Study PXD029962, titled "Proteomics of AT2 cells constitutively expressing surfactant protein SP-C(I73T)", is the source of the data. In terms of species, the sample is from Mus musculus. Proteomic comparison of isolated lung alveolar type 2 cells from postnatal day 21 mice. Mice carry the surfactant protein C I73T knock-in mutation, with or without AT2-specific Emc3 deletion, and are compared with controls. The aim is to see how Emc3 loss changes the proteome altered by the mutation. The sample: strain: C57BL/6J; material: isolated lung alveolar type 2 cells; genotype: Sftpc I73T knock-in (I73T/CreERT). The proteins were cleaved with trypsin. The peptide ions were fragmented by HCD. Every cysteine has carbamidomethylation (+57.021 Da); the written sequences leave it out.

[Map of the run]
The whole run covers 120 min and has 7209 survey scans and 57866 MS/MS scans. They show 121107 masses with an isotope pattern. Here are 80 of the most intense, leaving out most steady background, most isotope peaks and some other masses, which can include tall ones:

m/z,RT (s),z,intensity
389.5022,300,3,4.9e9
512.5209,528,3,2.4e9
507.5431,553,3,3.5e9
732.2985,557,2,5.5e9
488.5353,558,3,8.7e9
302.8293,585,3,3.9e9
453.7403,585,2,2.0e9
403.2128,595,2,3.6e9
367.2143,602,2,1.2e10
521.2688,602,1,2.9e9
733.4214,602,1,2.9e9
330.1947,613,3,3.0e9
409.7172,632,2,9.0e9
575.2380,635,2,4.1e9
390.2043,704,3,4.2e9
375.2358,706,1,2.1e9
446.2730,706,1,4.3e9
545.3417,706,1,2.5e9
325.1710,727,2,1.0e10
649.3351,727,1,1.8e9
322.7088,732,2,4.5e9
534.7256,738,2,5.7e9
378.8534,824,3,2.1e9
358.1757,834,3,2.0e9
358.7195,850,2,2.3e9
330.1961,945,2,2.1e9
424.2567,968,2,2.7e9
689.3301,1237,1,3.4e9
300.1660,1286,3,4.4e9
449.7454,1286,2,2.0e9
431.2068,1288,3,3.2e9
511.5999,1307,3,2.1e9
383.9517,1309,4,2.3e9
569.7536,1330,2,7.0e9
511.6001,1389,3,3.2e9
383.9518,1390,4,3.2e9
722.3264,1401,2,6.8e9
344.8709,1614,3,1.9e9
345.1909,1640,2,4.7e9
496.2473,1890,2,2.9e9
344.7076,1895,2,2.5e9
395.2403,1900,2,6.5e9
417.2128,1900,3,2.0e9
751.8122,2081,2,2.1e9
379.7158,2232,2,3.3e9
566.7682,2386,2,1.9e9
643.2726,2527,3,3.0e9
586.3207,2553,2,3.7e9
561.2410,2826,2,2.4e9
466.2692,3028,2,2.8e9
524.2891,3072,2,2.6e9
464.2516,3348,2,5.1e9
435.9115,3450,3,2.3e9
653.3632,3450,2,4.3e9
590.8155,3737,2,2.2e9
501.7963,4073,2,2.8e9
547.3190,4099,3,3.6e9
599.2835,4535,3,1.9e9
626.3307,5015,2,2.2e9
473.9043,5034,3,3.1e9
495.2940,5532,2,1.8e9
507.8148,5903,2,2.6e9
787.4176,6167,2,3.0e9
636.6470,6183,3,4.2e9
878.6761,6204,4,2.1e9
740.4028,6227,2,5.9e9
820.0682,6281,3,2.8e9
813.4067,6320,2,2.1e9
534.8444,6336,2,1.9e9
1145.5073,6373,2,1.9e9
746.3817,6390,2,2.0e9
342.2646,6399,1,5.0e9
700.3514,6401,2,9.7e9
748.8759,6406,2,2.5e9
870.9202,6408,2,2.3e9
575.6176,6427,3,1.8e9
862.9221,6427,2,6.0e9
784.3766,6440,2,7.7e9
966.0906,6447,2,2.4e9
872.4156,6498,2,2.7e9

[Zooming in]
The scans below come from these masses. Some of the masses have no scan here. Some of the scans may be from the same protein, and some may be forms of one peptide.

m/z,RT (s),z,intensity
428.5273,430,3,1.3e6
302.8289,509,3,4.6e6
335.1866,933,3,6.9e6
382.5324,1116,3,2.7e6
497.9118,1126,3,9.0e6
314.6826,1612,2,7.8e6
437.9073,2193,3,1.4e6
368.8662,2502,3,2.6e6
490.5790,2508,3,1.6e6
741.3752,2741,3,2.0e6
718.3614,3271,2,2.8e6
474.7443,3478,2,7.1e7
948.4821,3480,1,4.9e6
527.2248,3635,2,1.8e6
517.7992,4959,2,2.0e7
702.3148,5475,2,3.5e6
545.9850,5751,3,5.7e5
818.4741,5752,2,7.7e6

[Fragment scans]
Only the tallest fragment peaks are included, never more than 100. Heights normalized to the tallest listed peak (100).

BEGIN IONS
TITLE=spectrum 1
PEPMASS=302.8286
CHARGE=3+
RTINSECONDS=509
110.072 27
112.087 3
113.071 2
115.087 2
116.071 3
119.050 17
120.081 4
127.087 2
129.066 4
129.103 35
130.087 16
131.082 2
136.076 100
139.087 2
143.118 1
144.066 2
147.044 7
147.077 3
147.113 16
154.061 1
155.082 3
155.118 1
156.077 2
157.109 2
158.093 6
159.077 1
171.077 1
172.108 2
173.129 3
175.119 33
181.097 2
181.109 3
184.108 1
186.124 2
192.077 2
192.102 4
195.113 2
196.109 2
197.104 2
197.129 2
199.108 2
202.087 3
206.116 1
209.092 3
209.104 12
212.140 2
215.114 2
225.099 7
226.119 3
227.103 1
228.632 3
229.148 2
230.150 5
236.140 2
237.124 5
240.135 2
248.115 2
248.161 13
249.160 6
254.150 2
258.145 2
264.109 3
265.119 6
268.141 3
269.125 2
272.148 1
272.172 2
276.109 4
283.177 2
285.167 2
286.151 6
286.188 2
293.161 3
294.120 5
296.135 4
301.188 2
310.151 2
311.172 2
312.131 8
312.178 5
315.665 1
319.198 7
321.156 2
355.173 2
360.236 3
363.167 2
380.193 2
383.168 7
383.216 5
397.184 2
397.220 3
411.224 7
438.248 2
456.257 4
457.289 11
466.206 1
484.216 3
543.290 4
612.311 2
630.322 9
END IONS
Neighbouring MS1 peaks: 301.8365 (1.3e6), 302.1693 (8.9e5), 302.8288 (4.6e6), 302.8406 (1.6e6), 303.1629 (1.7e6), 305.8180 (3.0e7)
Shortlist: {"YLSSHATK": 0.99}
Protein: Ketosamine-3-kinase (Fn3krp, Q8K274)
Marked peaks: 110.07 (immonium H); 116.07 (y2-17^2); 129.10 (y1-18); 130.09 (y1-17); 136.08 (immonium Y); 147.11 (y1); 181.11 (int(HA-28)); 197.10 (int(SH-28)); 209.10 (int(HA)); 225.10 (int(SH)); 228.63 (y4^2); 230.15 (y2-18); 248.16 (y2); 249.16 (a2); 272.15 (y5^2); 294.12 (int(SSH-18)); 296.14 (int(SHA)); 301.19 (y3-18); 310.15 (int(HAT)); 312.13 (int(SSH)); 315.67 (y6^2); 319.20 (y3); 321.16 (b6-18^2); 383.17 (int(SSHA)); 397.18 (int(SHAT)); 438.25 (y4-18); 456.26 (y4); 543.29 (y5); 612.31 (y6-18); 630.32 (y6)

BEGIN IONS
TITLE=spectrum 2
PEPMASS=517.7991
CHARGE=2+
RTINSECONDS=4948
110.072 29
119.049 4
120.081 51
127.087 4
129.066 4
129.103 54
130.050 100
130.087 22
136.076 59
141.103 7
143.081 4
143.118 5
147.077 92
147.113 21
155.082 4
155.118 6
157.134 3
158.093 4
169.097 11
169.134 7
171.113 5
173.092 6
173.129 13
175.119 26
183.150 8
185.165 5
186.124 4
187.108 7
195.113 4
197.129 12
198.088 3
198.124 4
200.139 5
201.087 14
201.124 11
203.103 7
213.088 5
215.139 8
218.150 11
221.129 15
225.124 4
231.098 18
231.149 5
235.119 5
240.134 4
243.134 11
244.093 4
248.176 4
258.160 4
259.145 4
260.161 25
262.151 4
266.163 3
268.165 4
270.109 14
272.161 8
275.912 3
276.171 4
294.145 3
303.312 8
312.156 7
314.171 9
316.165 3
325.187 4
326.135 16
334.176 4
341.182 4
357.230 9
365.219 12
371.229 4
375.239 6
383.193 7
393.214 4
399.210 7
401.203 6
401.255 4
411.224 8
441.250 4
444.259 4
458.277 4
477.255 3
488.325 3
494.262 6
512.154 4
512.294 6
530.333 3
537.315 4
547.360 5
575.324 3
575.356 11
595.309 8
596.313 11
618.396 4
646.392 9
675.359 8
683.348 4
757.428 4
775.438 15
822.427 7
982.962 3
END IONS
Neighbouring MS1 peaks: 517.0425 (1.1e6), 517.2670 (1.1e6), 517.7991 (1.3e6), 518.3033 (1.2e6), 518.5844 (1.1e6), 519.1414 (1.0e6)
Shortlist: {"KFVSLAELQ": 0.99}
Protein: Epoxide hydrolase 1 (Ephx1, Q9D379)
Marked peaks: 120.08 (immonium F); 129.07 (y1-18); 130.05 (y1-17); 147.08 (y1); 243.13 (y2-17); 248.18 (a2); 258.16 (b2-18); 259.15 (b2-17); 260.16 (y2); 272.16 (int(SLA)); 276.17 (b2); 314.17 (int(LAE)); 316.17 (int(FVS-18)); 334.18 (int(FVS)); 357.23 (b3-18); 371.23 (int(VSLA)); 375.24 (b3); 401.20 (int(SLAE)); 444.26 (b4-18); 547.36 (a5); 575.36 (b5); 618.40 (a6); 646.39 (b6); 757.43 (b7-18); 775.44 (b7)

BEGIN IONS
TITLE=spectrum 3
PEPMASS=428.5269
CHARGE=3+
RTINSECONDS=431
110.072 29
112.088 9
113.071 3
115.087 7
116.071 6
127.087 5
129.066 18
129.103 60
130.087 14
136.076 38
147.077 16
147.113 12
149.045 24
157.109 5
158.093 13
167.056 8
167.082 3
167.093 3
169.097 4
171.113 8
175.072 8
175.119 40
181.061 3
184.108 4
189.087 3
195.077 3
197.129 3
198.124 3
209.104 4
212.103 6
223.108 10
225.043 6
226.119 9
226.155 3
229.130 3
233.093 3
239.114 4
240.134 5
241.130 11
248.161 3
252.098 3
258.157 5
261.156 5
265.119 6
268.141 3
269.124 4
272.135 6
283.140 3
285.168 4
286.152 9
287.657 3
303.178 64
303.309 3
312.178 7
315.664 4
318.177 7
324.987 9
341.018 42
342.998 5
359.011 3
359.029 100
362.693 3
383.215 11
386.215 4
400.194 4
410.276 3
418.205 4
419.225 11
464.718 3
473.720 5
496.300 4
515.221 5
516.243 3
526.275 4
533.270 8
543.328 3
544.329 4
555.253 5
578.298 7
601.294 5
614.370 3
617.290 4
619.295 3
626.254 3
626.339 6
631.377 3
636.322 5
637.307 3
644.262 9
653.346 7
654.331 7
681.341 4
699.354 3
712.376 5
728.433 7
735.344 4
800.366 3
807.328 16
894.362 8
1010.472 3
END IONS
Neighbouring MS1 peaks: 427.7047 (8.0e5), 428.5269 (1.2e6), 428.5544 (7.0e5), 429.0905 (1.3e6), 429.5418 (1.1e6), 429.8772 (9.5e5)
Shortlist: {"SSYEQDRDQR": 0.99}
Protein: Stabilizer of axonemal microtubules 4 (Saxo4, Q148A4)
Marked peaks: 112.09 (immonium R-17); 136.08 (immonium Y); 147.08 (a2); 157.11 (y1-18); 158.09 (y1-17); 175.07 (b2); 175.12 (y1); 285.17 (y2-18); 286.15 (y2-17); 287.66 (y4^2); 303.18 (y2); 400.19 (y3-18); 418.21 (y3); 464.72 (y7-18^2); 473.72 (y7^2); 515.22 (int(QDRD)); 555.25 (y8^2); 800.37 (y6-17)

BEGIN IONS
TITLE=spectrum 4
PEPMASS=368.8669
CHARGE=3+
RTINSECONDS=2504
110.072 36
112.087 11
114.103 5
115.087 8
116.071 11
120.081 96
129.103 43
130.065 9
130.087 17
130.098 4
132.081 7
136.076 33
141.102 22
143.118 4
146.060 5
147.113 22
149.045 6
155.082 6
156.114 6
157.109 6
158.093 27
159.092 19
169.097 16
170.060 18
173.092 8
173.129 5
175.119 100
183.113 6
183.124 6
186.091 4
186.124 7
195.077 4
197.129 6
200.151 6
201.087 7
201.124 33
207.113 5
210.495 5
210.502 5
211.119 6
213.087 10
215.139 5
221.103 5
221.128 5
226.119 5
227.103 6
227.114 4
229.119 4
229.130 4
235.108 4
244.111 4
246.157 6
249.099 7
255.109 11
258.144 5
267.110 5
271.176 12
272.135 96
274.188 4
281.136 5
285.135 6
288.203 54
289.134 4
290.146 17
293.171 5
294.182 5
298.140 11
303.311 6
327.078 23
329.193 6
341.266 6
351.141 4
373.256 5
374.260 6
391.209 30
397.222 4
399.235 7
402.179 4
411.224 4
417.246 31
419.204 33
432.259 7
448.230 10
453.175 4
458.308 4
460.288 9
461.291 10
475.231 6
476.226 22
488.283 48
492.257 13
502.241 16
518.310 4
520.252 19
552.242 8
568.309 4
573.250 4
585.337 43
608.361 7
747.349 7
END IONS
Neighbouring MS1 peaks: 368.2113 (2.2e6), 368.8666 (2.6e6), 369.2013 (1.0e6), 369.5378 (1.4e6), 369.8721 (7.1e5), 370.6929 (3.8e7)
Shortlist: {"RDFTPAELR": 0.99}
Protein: Membrane-associated progesterone receptor component 1 (Pgrmc1, O55022)
Marked peaks: 112.09 (immonium R-17); 120.08 (immonium F); 141.10 (int(PA-28)); 157.11 (y1-18); 158.09 (y1-17); 169.10 (int(PA)); 173.09 (int(AE-28)); 175.12 (y1); 201.09 (int(AE)); 255.11 (b2-17); 271.18 (y2-17); 272.14 (b2); 288.20 (y2); 293.17 (y5^2); 298.14 (int(PAE)); 391.21 (a3); 399.24 (y3-18); 402.18 (b3-17); 411.22 (int(PAEL)); 417.25 (y3); 419.20 (b3); 488.28 (y4); 492.26 (a4); 502.24 (b4-18); 520.25 (b4); 568.31 (y5-17); 585.34 (y5)

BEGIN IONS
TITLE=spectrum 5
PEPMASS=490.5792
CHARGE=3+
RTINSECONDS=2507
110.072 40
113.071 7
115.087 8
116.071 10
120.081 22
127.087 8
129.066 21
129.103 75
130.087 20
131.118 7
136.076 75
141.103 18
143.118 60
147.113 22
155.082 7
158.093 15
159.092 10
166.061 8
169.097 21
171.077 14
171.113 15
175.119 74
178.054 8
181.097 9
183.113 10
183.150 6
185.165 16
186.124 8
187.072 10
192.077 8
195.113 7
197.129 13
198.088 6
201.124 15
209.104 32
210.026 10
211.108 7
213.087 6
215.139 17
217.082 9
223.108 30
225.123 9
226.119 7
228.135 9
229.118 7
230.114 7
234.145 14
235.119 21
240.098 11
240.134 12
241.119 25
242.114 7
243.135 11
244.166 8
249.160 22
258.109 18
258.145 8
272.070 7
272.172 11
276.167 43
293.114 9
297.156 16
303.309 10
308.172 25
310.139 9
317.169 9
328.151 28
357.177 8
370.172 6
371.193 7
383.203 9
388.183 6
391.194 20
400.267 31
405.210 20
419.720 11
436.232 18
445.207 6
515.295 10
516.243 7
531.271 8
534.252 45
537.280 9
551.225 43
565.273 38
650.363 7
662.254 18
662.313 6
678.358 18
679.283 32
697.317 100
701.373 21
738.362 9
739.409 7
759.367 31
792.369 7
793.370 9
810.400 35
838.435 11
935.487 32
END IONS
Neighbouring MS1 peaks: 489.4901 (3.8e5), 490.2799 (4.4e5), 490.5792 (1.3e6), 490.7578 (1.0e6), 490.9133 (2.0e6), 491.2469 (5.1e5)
Shortlist: {"AHVQELLQCSER": 0.99}
Protein: FYVE and coiled-coil domain-containing protein 1 (Fyco1, Q8VDC1)
Marked peaks: 110.07 (immonium H); 158.09 (y1-17); 175.12 (y1); 209.10 (b2); 308.17 (b3); 357.18 (int(VQE)); 391.19 (y3); 436.23 (b4); 537.28 (a5); 551.23 (y4); 565.27 (b5); 650.36 (a6); 662.25 (y5-17); 678.36 (b6); 679.28 (y5); 792.37 (y6)
Probably mixed in: LEQSTAVPAQPHWDKPR (4+, m/z 490.76): 243.14 (b2); 272.17 (y2); 371.19 (b3); 400.27 (y3); 515.30 (y4); 701.37 (y5); 838.44 (y6); 935.49 (y7)

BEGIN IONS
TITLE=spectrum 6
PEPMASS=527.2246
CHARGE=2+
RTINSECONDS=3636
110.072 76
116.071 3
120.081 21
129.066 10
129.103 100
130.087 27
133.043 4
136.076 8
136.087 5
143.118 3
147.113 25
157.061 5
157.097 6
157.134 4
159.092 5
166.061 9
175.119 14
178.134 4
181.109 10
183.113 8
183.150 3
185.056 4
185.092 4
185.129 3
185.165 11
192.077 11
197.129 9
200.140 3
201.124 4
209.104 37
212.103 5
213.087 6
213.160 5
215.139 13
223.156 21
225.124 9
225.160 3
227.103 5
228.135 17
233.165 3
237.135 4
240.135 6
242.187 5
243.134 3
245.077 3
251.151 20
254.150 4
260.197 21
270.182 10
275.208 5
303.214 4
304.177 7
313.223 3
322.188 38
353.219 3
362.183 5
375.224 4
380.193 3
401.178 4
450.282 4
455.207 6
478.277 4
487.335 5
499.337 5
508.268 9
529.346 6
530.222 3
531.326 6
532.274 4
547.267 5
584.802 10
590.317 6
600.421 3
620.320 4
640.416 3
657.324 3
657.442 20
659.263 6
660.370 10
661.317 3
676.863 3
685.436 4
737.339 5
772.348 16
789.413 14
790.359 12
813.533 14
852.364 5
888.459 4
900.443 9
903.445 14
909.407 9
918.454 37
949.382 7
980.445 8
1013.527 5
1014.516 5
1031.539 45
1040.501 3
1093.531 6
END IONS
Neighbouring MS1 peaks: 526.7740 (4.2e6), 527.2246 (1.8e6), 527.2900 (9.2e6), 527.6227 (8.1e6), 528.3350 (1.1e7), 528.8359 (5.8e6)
Shortlist: {"NSDNDWFR": 0.90}
Protein: Ubiquitin-fold modifier-conjugating enzyme 1 (Ufc1, Q9CR09)
Marked peaks: 120.08 (immonium F); 159.09 (immonium W); 175.12 (y1); 185.06 (b2-17); 304.18 (y2-18); 322.19 (y2); 508.27 (y3); 737.34 (y5); 852.36 (y6)
Probably mixed in: AGVLAHLEEERDLK (3+, m/z 527.29): 129.07 (b2); 147.11 (y1); 228.14 (b3); 260.20 (y2); 375.22 (y3); 531.33 (y4); 660.37 (y5); 789.41 (y6); 918.45 (y7); 1031.54 (y8)

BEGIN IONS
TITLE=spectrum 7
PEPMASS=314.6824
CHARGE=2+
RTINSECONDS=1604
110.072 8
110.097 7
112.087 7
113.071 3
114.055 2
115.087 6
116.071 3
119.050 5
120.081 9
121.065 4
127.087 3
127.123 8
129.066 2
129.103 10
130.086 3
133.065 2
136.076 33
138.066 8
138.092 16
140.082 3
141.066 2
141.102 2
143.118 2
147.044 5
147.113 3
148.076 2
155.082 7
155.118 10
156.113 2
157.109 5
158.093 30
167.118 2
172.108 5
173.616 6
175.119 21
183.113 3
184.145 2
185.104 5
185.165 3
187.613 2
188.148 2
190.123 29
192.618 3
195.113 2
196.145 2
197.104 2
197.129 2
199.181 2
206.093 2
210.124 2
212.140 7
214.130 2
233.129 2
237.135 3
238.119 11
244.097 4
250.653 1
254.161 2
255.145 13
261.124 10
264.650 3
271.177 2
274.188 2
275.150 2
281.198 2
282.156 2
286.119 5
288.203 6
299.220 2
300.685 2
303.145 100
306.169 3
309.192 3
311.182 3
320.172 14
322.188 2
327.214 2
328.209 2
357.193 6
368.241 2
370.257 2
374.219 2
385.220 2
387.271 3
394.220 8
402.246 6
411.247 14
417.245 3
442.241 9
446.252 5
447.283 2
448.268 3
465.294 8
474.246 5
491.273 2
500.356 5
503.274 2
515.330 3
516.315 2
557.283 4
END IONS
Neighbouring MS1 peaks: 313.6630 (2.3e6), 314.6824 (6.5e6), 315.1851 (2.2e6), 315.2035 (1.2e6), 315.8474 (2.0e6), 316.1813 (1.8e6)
Shortlist: unassigned

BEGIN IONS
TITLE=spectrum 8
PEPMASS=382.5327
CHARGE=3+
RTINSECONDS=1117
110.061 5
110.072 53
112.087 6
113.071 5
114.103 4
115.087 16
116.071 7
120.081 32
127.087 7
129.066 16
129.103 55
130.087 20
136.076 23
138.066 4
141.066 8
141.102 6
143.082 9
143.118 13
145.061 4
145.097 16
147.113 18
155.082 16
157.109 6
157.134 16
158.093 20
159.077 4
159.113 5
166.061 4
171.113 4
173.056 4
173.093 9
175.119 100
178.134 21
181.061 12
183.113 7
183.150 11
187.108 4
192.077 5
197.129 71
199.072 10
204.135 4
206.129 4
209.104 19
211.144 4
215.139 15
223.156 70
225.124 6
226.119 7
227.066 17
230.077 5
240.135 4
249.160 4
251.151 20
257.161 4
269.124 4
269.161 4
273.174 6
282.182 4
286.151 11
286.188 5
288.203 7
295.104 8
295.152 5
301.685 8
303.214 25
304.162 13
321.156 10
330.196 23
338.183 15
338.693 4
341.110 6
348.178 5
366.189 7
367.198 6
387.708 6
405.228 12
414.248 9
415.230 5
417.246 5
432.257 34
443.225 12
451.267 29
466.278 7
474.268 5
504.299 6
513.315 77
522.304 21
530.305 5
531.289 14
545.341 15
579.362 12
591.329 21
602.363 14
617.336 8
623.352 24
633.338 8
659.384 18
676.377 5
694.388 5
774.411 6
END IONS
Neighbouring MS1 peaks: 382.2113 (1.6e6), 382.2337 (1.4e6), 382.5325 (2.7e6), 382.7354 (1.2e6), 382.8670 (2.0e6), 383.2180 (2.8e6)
Shortlist: {"ELEDGGLERK": 0.99}
Protein: Epoxide hydrolase 1 (Ephx1, Q9D379)
Marked peaks: 112.09 (immonium R-17); 129.10 (y1-18); 130.09 (y1-17); 147.11 (y1); 215.14 (a2); 225.12 (b2-18); 273.17 (y4^2); 286.19 (y2-17); 301.69 (y5^2); 303.21 (y2); 330.20 (y6^2); 387.71 (y7^2); 414.25 (y3-18); 415.23 (y3-17); 432.26 (y3); 443.23 (y8-18^2); 545.34 (y4); 602.36 (y5); 659.38 (y6); 774.41 (y7)

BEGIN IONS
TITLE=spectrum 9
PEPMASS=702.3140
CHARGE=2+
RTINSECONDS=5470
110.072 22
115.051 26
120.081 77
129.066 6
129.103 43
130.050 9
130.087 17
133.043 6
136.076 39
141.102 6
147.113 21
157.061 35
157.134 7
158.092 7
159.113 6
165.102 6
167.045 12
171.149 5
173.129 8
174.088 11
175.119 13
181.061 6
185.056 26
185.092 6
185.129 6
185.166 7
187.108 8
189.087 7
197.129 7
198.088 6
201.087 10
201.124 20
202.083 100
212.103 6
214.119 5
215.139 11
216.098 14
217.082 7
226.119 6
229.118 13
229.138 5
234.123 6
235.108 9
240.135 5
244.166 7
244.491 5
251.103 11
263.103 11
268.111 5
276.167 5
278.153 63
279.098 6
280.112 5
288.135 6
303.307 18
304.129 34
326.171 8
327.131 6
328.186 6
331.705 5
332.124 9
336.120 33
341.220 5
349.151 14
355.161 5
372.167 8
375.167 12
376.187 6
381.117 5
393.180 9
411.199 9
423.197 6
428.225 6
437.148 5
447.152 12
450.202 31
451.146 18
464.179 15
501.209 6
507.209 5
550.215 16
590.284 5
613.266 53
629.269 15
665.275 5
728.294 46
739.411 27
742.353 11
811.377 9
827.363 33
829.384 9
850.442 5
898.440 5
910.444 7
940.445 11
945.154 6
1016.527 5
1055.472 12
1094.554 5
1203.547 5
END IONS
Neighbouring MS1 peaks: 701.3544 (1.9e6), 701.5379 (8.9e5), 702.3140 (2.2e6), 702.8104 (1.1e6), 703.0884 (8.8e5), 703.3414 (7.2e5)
Shortlist: {"SNFDIVDYGDMK": 0.99}
Protein: POC1 centriolar protein homolog A (Poc1a, Q8JZX3)
Marked peaks: 120.08 (immonium F); 129.10 (y1-18); 130.09 (y1-17); 136.08 (immonium Y); 147.11 (y1); 174.09 (a2); 185.06 (b2-17); 201.12 (int(DI-28)); 202.08 (b2); 229.12 (int(DI)); 235.11 (int(FD-28)); 251.10 (int(DY-28)); 263.10 (int(FD)); 278.15 (y2); 279.10 (int(DY)); 328.19 (int(DIV)); 332.12 (b3-17); 336.12 (int(DYG)); 349.15 (b3); 375.17 (y3-18); 376.19 (int(FDI)); 393.18 (y3); 447.15 (b4-17); 450.20 (y4); 451.15 (int(DYGD)); 464.18 (b4); 613.27 (y5); 728.29 (y6); 827.36 (y7); 940.45 (y8); 1055.47 (y9)

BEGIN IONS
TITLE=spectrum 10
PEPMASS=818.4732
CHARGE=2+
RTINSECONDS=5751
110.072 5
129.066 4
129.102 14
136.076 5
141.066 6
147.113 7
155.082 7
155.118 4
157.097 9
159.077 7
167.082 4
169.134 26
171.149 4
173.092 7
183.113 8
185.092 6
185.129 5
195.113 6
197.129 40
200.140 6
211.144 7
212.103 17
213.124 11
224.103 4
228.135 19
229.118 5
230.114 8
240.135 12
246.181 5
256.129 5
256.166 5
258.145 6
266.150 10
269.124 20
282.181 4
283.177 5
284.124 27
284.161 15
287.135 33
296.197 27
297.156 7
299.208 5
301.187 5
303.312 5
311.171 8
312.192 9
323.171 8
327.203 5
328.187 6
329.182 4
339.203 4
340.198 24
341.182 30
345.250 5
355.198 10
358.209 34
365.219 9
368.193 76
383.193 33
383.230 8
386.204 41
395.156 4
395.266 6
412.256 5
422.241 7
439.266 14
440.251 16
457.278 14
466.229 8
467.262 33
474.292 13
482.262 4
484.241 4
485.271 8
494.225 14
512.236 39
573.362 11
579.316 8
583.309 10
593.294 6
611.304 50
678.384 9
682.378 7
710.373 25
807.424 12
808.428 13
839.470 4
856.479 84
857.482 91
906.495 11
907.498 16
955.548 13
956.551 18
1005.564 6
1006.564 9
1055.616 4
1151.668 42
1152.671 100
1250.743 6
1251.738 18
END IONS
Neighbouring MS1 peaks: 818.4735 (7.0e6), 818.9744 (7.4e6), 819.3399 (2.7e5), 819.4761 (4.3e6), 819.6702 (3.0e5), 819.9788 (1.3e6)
Shortlist: {"GTAGVVPVVPGEVEVVK": 0.99}
Protein: Mitogen-activated protein kinase 3 (Mapk3, Q63844)
Marked peaks: 129.10 (y1-18); 141.07 (b2-18); 147.11 (y1); 159.08 (b2); 212.10 (b3-18); 228.14 (int(AGV)); 230.11 (b3); 246.18 (y2); 256.17 (int(GVV)); 269.12 (b4-18); 284.12 (int(PGE)); 287.14 (b4); 296.20 (int(VVP)); 327.20 (int(AGVV)); 328.19 (int(VEV)); 329.18 (int(TAGV)); 345.25 (y3); 358.21 (a5); 368.19 (b5-18); 383.19 (int(VPGE)); 386.20 (b5); 395.27 (int(VVPV)); 457.28 (a6); 467.26 (b6-18); 474.29 (y4); 485.27 (b6); 512.24 (int(PGEVE)); 573.36 (y5); 579.32 (int(PVVPGE)); 611.30 (int(PGEVEV)); 856.48 (y8); 857.48 (y8 isotope); 955.55 (y9); 1151.67 (y11); 1250.74 (y12)

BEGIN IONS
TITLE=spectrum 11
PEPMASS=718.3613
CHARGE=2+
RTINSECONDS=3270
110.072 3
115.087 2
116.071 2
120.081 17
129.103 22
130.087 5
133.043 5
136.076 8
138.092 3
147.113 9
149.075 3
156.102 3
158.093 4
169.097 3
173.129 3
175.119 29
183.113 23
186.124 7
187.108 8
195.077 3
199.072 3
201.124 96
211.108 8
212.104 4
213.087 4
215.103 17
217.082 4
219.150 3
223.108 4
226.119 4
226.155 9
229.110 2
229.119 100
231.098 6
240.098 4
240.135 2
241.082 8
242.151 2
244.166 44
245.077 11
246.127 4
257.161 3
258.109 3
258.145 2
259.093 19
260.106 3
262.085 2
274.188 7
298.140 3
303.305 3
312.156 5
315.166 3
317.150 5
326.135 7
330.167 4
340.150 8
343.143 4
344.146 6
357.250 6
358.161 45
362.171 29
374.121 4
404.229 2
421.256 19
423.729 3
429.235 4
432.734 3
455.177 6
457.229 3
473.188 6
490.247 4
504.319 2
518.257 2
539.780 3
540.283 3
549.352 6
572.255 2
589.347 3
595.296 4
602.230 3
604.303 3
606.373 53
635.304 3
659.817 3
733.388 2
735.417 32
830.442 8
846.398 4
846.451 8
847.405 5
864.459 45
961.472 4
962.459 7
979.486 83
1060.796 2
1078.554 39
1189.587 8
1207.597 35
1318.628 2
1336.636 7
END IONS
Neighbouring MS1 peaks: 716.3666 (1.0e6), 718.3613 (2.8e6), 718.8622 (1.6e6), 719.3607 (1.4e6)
Shortlist: {"VEEVDEEGKFVR": 0.99}
Protein: Prelamin-A/C (Lmna, P48678)
Marked peaks: 120.08 (immonium F); 158.09 (y1-17); 175.12 (y1); 186.12 (int(GK)); 187.11 (int(VD-28)); 201.12 (a2); 211.11 (b2-18); 215.10 (int(VD)); 217.08 (int(DE-28)); 229.12 (b2); 231.10 (int(EE-28)); 241.08 (int(EE-18)); 245.08 (int(DE)); 257.16 (y2-17); 259.09 (int(EE)); 274.19 (y2); 315.17 (int(EGK)); 326.14 (int(EVD-18)); 330.17 (a3); 340.15 (b3-18); 344.15 (int(EVD)); 358.16 (b3); 374.12 (int(DEE)); 404.23 (y3-17); 421.26 (y3); 423.73 (y7-18^2); 429.24 (a4); 432.73 (y7^2); 457.23 (b4); 473.19 (int(EEVD)); 490.25 (y8^2); 539.78 (y9^2); 540.28 (y9^2 isotope); 549.35 (y4); 572.26 (b5); 589.35 (y5-17); 595.30 (y10-18^2); 604.30 (y10^2); 606.37 (y5); 659.82 (y11-18^2); 735.42 (y6); 846.45 (y7-18); 864.46 (y7); 961.47 (y8-18); 962.46 (y8-17); 979.49 (y8); 1078.55 (y9); 1189.59 (y10-18); 1207.60 (y10); 1318.63 (y11-18); 1336.64 (y11)

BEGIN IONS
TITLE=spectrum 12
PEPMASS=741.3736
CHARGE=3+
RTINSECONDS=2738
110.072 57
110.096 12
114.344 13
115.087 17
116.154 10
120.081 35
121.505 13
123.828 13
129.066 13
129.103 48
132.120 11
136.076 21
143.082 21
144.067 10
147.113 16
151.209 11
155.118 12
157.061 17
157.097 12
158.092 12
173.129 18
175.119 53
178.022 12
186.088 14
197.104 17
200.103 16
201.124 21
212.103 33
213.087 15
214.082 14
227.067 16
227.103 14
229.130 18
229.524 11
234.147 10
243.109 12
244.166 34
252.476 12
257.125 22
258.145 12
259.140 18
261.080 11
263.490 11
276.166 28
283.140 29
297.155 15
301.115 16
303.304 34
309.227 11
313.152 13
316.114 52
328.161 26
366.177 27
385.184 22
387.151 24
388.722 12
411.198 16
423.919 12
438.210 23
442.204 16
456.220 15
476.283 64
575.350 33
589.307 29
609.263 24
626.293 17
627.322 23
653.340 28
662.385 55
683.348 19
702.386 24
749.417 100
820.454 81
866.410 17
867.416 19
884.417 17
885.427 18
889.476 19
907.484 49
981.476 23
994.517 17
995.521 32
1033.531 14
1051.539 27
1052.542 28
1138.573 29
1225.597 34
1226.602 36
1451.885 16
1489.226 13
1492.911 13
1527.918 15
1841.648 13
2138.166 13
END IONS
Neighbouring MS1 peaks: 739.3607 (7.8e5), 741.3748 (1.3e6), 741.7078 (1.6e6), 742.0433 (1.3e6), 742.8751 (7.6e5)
Shortlist: {"AAGGAGAQVGGSISSGSSASSVTVTR": 0.99}
Protein: Prelamin-A/C (Lmna, P48678)
Marked peaks: 115.09 (a2); 143.08 (b2); 158.09 (y1-17); 175.12 (y1); 186.09 (int(AGG)); 200.10 (b3); 229.13 (a4); 243.11 (int(GGAG)); 257.13 (b4); 258.15 (int(GSI)); 259.14 (y2-17); 276.17 (y2); 328.16 (b5); 385.18 (b6); 438.21 (b7-18); 456.22 (b7); 476.28 (y4); 575.35 (y5); 662.39 (y6); 683.35 (b9); 749.42 (y7); 820.45 (y8); 866.41 (b12-18); 867.42 (b12-18 isotope); 884.42 (b12); 885.43 (b12 isotope); 889.48 (y9-18); 907.48 (y9); 994.52 (y10); 1033.53 (y11-18); 1051.54 (y11); 1052.54 (y11 isotope); 1138.57 (y12); 1225.60 (y13); 1226.60 (y13 isotope)

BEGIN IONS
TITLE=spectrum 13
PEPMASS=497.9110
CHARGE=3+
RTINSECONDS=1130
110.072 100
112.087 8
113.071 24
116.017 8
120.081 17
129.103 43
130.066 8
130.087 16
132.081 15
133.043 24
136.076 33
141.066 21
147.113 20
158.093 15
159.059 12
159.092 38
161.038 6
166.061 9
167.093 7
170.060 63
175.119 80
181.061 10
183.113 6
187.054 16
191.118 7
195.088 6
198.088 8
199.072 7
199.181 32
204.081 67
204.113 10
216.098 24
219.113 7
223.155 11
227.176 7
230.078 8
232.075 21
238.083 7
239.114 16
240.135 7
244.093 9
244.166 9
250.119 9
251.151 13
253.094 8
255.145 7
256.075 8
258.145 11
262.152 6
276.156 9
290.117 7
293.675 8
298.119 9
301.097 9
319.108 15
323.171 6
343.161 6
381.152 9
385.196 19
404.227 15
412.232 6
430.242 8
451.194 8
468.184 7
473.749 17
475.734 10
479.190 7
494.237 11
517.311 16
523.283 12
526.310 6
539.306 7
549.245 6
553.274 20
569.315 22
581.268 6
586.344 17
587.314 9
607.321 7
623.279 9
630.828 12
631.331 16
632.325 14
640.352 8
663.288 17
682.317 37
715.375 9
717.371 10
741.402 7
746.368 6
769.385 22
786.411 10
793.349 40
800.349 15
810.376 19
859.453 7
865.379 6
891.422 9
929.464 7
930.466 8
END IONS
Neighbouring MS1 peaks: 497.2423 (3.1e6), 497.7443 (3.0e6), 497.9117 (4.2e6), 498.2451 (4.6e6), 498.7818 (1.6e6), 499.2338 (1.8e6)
Shortlist: {"CASQVGMTAPGTRR": 0.90}
Protein: Calponin-2 (Cnn2, Q08093)
Marked peaks: 112.09 (immonium R-17); 133.04 (a1); 158.09 (y1-17); 175.12 (y1); 204.08 (a2); 232.08 (b2); 290.12 (int(GMT)); 293.68 (y5^2); 301.10 (b3-18); 319.11 (b3); 412.23 (int(PGTR)); 473.75 (y9^2); 523.28 (y10^2); 569.32 (y5-17); 586.34 (y5); 587.31 (y11^2); 630.83 (y12^2); 631.33 (y12^2 isotope); 640.35 (y6-17); 741.40 (y7-17); 929.46 (y9-17); 930.47 (y9-17 isotope)

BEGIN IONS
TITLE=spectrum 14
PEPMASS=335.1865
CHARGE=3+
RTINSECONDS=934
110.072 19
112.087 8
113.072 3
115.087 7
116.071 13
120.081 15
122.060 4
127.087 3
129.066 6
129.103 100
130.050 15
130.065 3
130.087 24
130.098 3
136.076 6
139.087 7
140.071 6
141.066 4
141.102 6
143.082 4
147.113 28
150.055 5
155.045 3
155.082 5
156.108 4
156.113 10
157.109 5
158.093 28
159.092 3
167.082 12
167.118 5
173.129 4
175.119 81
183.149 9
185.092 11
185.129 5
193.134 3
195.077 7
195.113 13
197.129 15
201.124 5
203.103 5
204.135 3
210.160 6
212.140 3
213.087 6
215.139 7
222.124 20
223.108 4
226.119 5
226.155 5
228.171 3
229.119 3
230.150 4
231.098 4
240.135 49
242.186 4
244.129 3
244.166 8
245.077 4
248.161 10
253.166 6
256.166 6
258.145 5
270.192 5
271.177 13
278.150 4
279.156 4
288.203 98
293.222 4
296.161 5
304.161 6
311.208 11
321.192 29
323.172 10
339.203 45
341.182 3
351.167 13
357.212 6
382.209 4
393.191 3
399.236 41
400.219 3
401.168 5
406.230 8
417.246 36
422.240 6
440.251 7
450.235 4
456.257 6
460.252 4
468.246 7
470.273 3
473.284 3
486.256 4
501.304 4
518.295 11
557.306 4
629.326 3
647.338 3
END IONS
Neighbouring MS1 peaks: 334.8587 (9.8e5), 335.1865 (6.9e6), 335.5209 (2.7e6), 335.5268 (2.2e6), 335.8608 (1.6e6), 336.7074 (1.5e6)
Shortlist: {"EKVETELR": 0.99}
Protein: 14-3-3 protein sigma (Sfn, O70456)
Marked peaks: 112.09 (immonium R-17); 157.11 (y1-18); 158.09 (y1-17); 175.12 (y1); 230.15 (a2); 240.14 (b2-18); 258.15 (b2); 270.19 (y2-18); 271.18 (y2-17); 288.20 (y2); 339.20 (b3-18); 357.21 (b3); 399.24 (y3-18); 400.22 (y3-17); 417.25 (y3); 468.25 (b4-18); 486.26 (b4); 518.30 (y4); 629.33 (y5-18); 647.34 (y5)

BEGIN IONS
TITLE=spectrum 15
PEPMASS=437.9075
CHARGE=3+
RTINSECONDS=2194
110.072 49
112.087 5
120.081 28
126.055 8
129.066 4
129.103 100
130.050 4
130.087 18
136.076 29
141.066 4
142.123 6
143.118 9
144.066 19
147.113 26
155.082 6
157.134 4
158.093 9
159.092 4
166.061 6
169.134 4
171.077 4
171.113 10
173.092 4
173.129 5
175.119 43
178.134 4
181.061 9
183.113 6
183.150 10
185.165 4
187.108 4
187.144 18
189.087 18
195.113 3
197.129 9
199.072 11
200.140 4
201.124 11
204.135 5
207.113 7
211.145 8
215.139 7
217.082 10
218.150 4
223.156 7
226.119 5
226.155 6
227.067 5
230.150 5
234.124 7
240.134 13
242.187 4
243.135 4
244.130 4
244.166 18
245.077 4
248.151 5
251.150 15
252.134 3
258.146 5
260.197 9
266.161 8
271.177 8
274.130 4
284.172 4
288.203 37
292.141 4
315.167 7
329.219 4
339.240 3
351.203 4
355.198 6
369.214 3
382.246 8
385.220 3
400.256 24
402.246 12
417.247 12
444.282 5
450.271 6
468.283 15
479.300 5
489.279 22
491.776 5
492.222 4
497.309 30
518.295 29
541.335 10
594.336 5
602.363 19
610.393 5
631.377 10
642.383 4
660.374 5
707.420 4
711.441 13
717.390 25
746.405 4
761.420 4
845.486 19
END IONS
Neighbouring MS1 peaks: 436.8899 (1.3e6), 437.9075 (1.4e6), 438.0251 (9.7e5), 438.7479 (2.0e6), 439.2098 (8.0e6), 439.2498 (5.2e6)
Shortlist: {"DTLHKDLSNIR": 0.99}
Protein: Immunity-related GTPase family M protein 1 (Irgm1, Q60766)
Marked peaks: 110.07 (immonium H); 112.09 (immonium R-17); 158.09 (y1-17); 175.12 (y1); 189.09 (a2); 199.07 (b2-18); 217.08 (b2); 271.18 (y2-17); 288.20 (y2); 315.17 (int(LSN)); 385.22 (y3-17); 402.25 (y3); 489.28 (y4); 491.78 (y8^2); 602.36 (y5); 717.39 (y6); 845.49 (y7)

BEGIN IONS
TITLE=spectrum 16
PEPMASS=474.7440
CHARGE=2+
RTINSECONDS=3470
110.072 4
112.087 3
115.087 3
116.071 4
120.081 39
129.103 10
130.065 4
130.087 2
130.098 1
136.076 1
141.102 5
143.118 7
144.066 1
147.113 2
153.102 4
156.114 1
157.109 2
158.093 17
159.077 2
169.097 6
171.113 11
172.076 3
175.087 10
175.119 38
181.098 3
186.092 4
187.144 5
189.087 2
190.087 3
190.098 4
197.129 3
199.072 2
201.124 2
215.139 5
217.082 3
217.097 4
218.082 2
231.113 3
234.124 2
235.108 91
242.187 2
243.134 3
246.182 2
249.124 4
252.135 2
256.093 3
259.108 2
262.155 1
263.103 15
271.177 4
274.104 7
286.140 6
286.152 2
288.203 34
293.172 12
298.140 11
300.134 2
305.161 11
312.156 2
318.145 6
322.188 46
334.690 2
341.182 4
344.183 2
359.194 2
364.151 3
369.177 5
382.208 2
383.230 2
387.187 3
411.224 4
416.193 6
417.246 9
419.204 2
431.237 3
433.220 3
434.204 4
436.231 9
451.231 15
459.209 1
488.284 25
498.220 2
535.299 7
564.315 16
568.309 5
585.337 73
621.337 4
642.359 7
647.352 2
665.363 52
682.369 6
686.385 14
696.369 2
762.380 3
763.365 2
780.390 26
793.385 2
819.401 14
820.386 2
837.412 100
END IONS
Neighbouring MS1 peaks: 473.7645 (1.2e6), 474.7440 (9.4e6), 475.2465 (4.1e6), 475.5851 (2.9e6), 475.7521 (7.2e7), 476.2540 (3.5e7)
Compared with scan 4, this peptide measures about 156.11 Da lighter. The peaks in common include scan 4's y1, y2, y3, y4, y5 and y5^2. Shifted by that mass: that scan's b3 to 263.10 (b2 here), b4 to 364.15 (b3 here).
Shortlist: {"DFTPAELR": 0.99}
Protein: Membrane-associated progesterone receptor component 1 (Pgrmc1, O55022)
Marked peaks: 112.09 (immonium R-17); 120.08 (immonium F); 141.10 (int(PA-28)); 157.11 (y1-18); 158.09 (y1-17); 169.10 (int(PA)); 175.12 (y1); 215.14 (int(EL-28)); 231.11 (int(FT-18)); 235.11 (a2); 243.13 (int(EL)); 249.12 (int(FT)); 263.10 (b2); 271.18 (y2-17); 288.20 (y2); 293.17 (y5^2); 298.14 (int(PAE)); 334.69 (y6-18^2); 364.15 (b3); 411.22 (int(PAEL)); 417.25 (y3); 488.28 (y4); 568.31 (y5-17); 585.34 (y5); 686.39 (y6)

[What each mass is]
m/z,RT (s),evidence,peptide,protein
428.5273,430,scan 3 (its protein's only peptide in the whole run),SSYEQDRDQR,Saxo4 (rests on one peptide)
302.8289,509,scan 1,YLSSHATK,Fn3krp
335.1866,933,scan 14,EKVETELR,Sfn
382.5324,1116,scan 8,ELEDGGLERK,Ephx1
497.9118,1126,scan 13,CASQVGMTAPGTRR,Cnn2
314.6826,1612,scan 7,unlabelled,-
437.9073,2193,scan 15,DTLHKDLSNIR,Irgm1
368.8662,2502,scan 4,RDFTPAELR,Pgrmc1
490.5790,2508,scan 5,AHVQELLQCSER,Fyco1
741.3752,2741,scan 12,AAGGAGAQVGGSISSGSSASSVTVTR,Lmna
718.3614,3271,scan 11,VEEVDEEGKFVR,Lmna
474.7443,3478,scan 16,DFTPAELR,Pgrmc1
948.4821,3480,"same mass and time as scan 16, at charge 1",DFTPAELR,Pgrmc1
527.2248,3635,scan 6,NSDNDWFR,Ufc1
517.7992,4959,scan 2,KFVSLAELQ,Ephx1
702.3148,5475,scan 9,SNFDIVDYGDMK,Poc1a
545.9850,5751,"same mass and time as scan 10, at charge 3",GTAGVVPVVPGEVEVVK,Mapk3
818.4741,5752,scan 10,GTAGVVPVVPGEVEVVK,Mapk3

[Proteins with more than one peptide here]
- Scans 2 and 8: 2 peptides of Epoxide hydrolase 1 (Ephx1, Q9D379). These scans cover residues 339-348 and 447-455 of its 455 residues.
- Scans 4 and 16: 2 peptides of Membrane-associated progesterone receptor component 1 (Pgrmc1, O55022). These scans cover residues 71-79 of its 195 residues.
- Scans 11 and 12: 2 peptides of Prelamin-A/C (Lmna, P48678). These scans cover residues 442-453 and 600-625 of its 665 residues.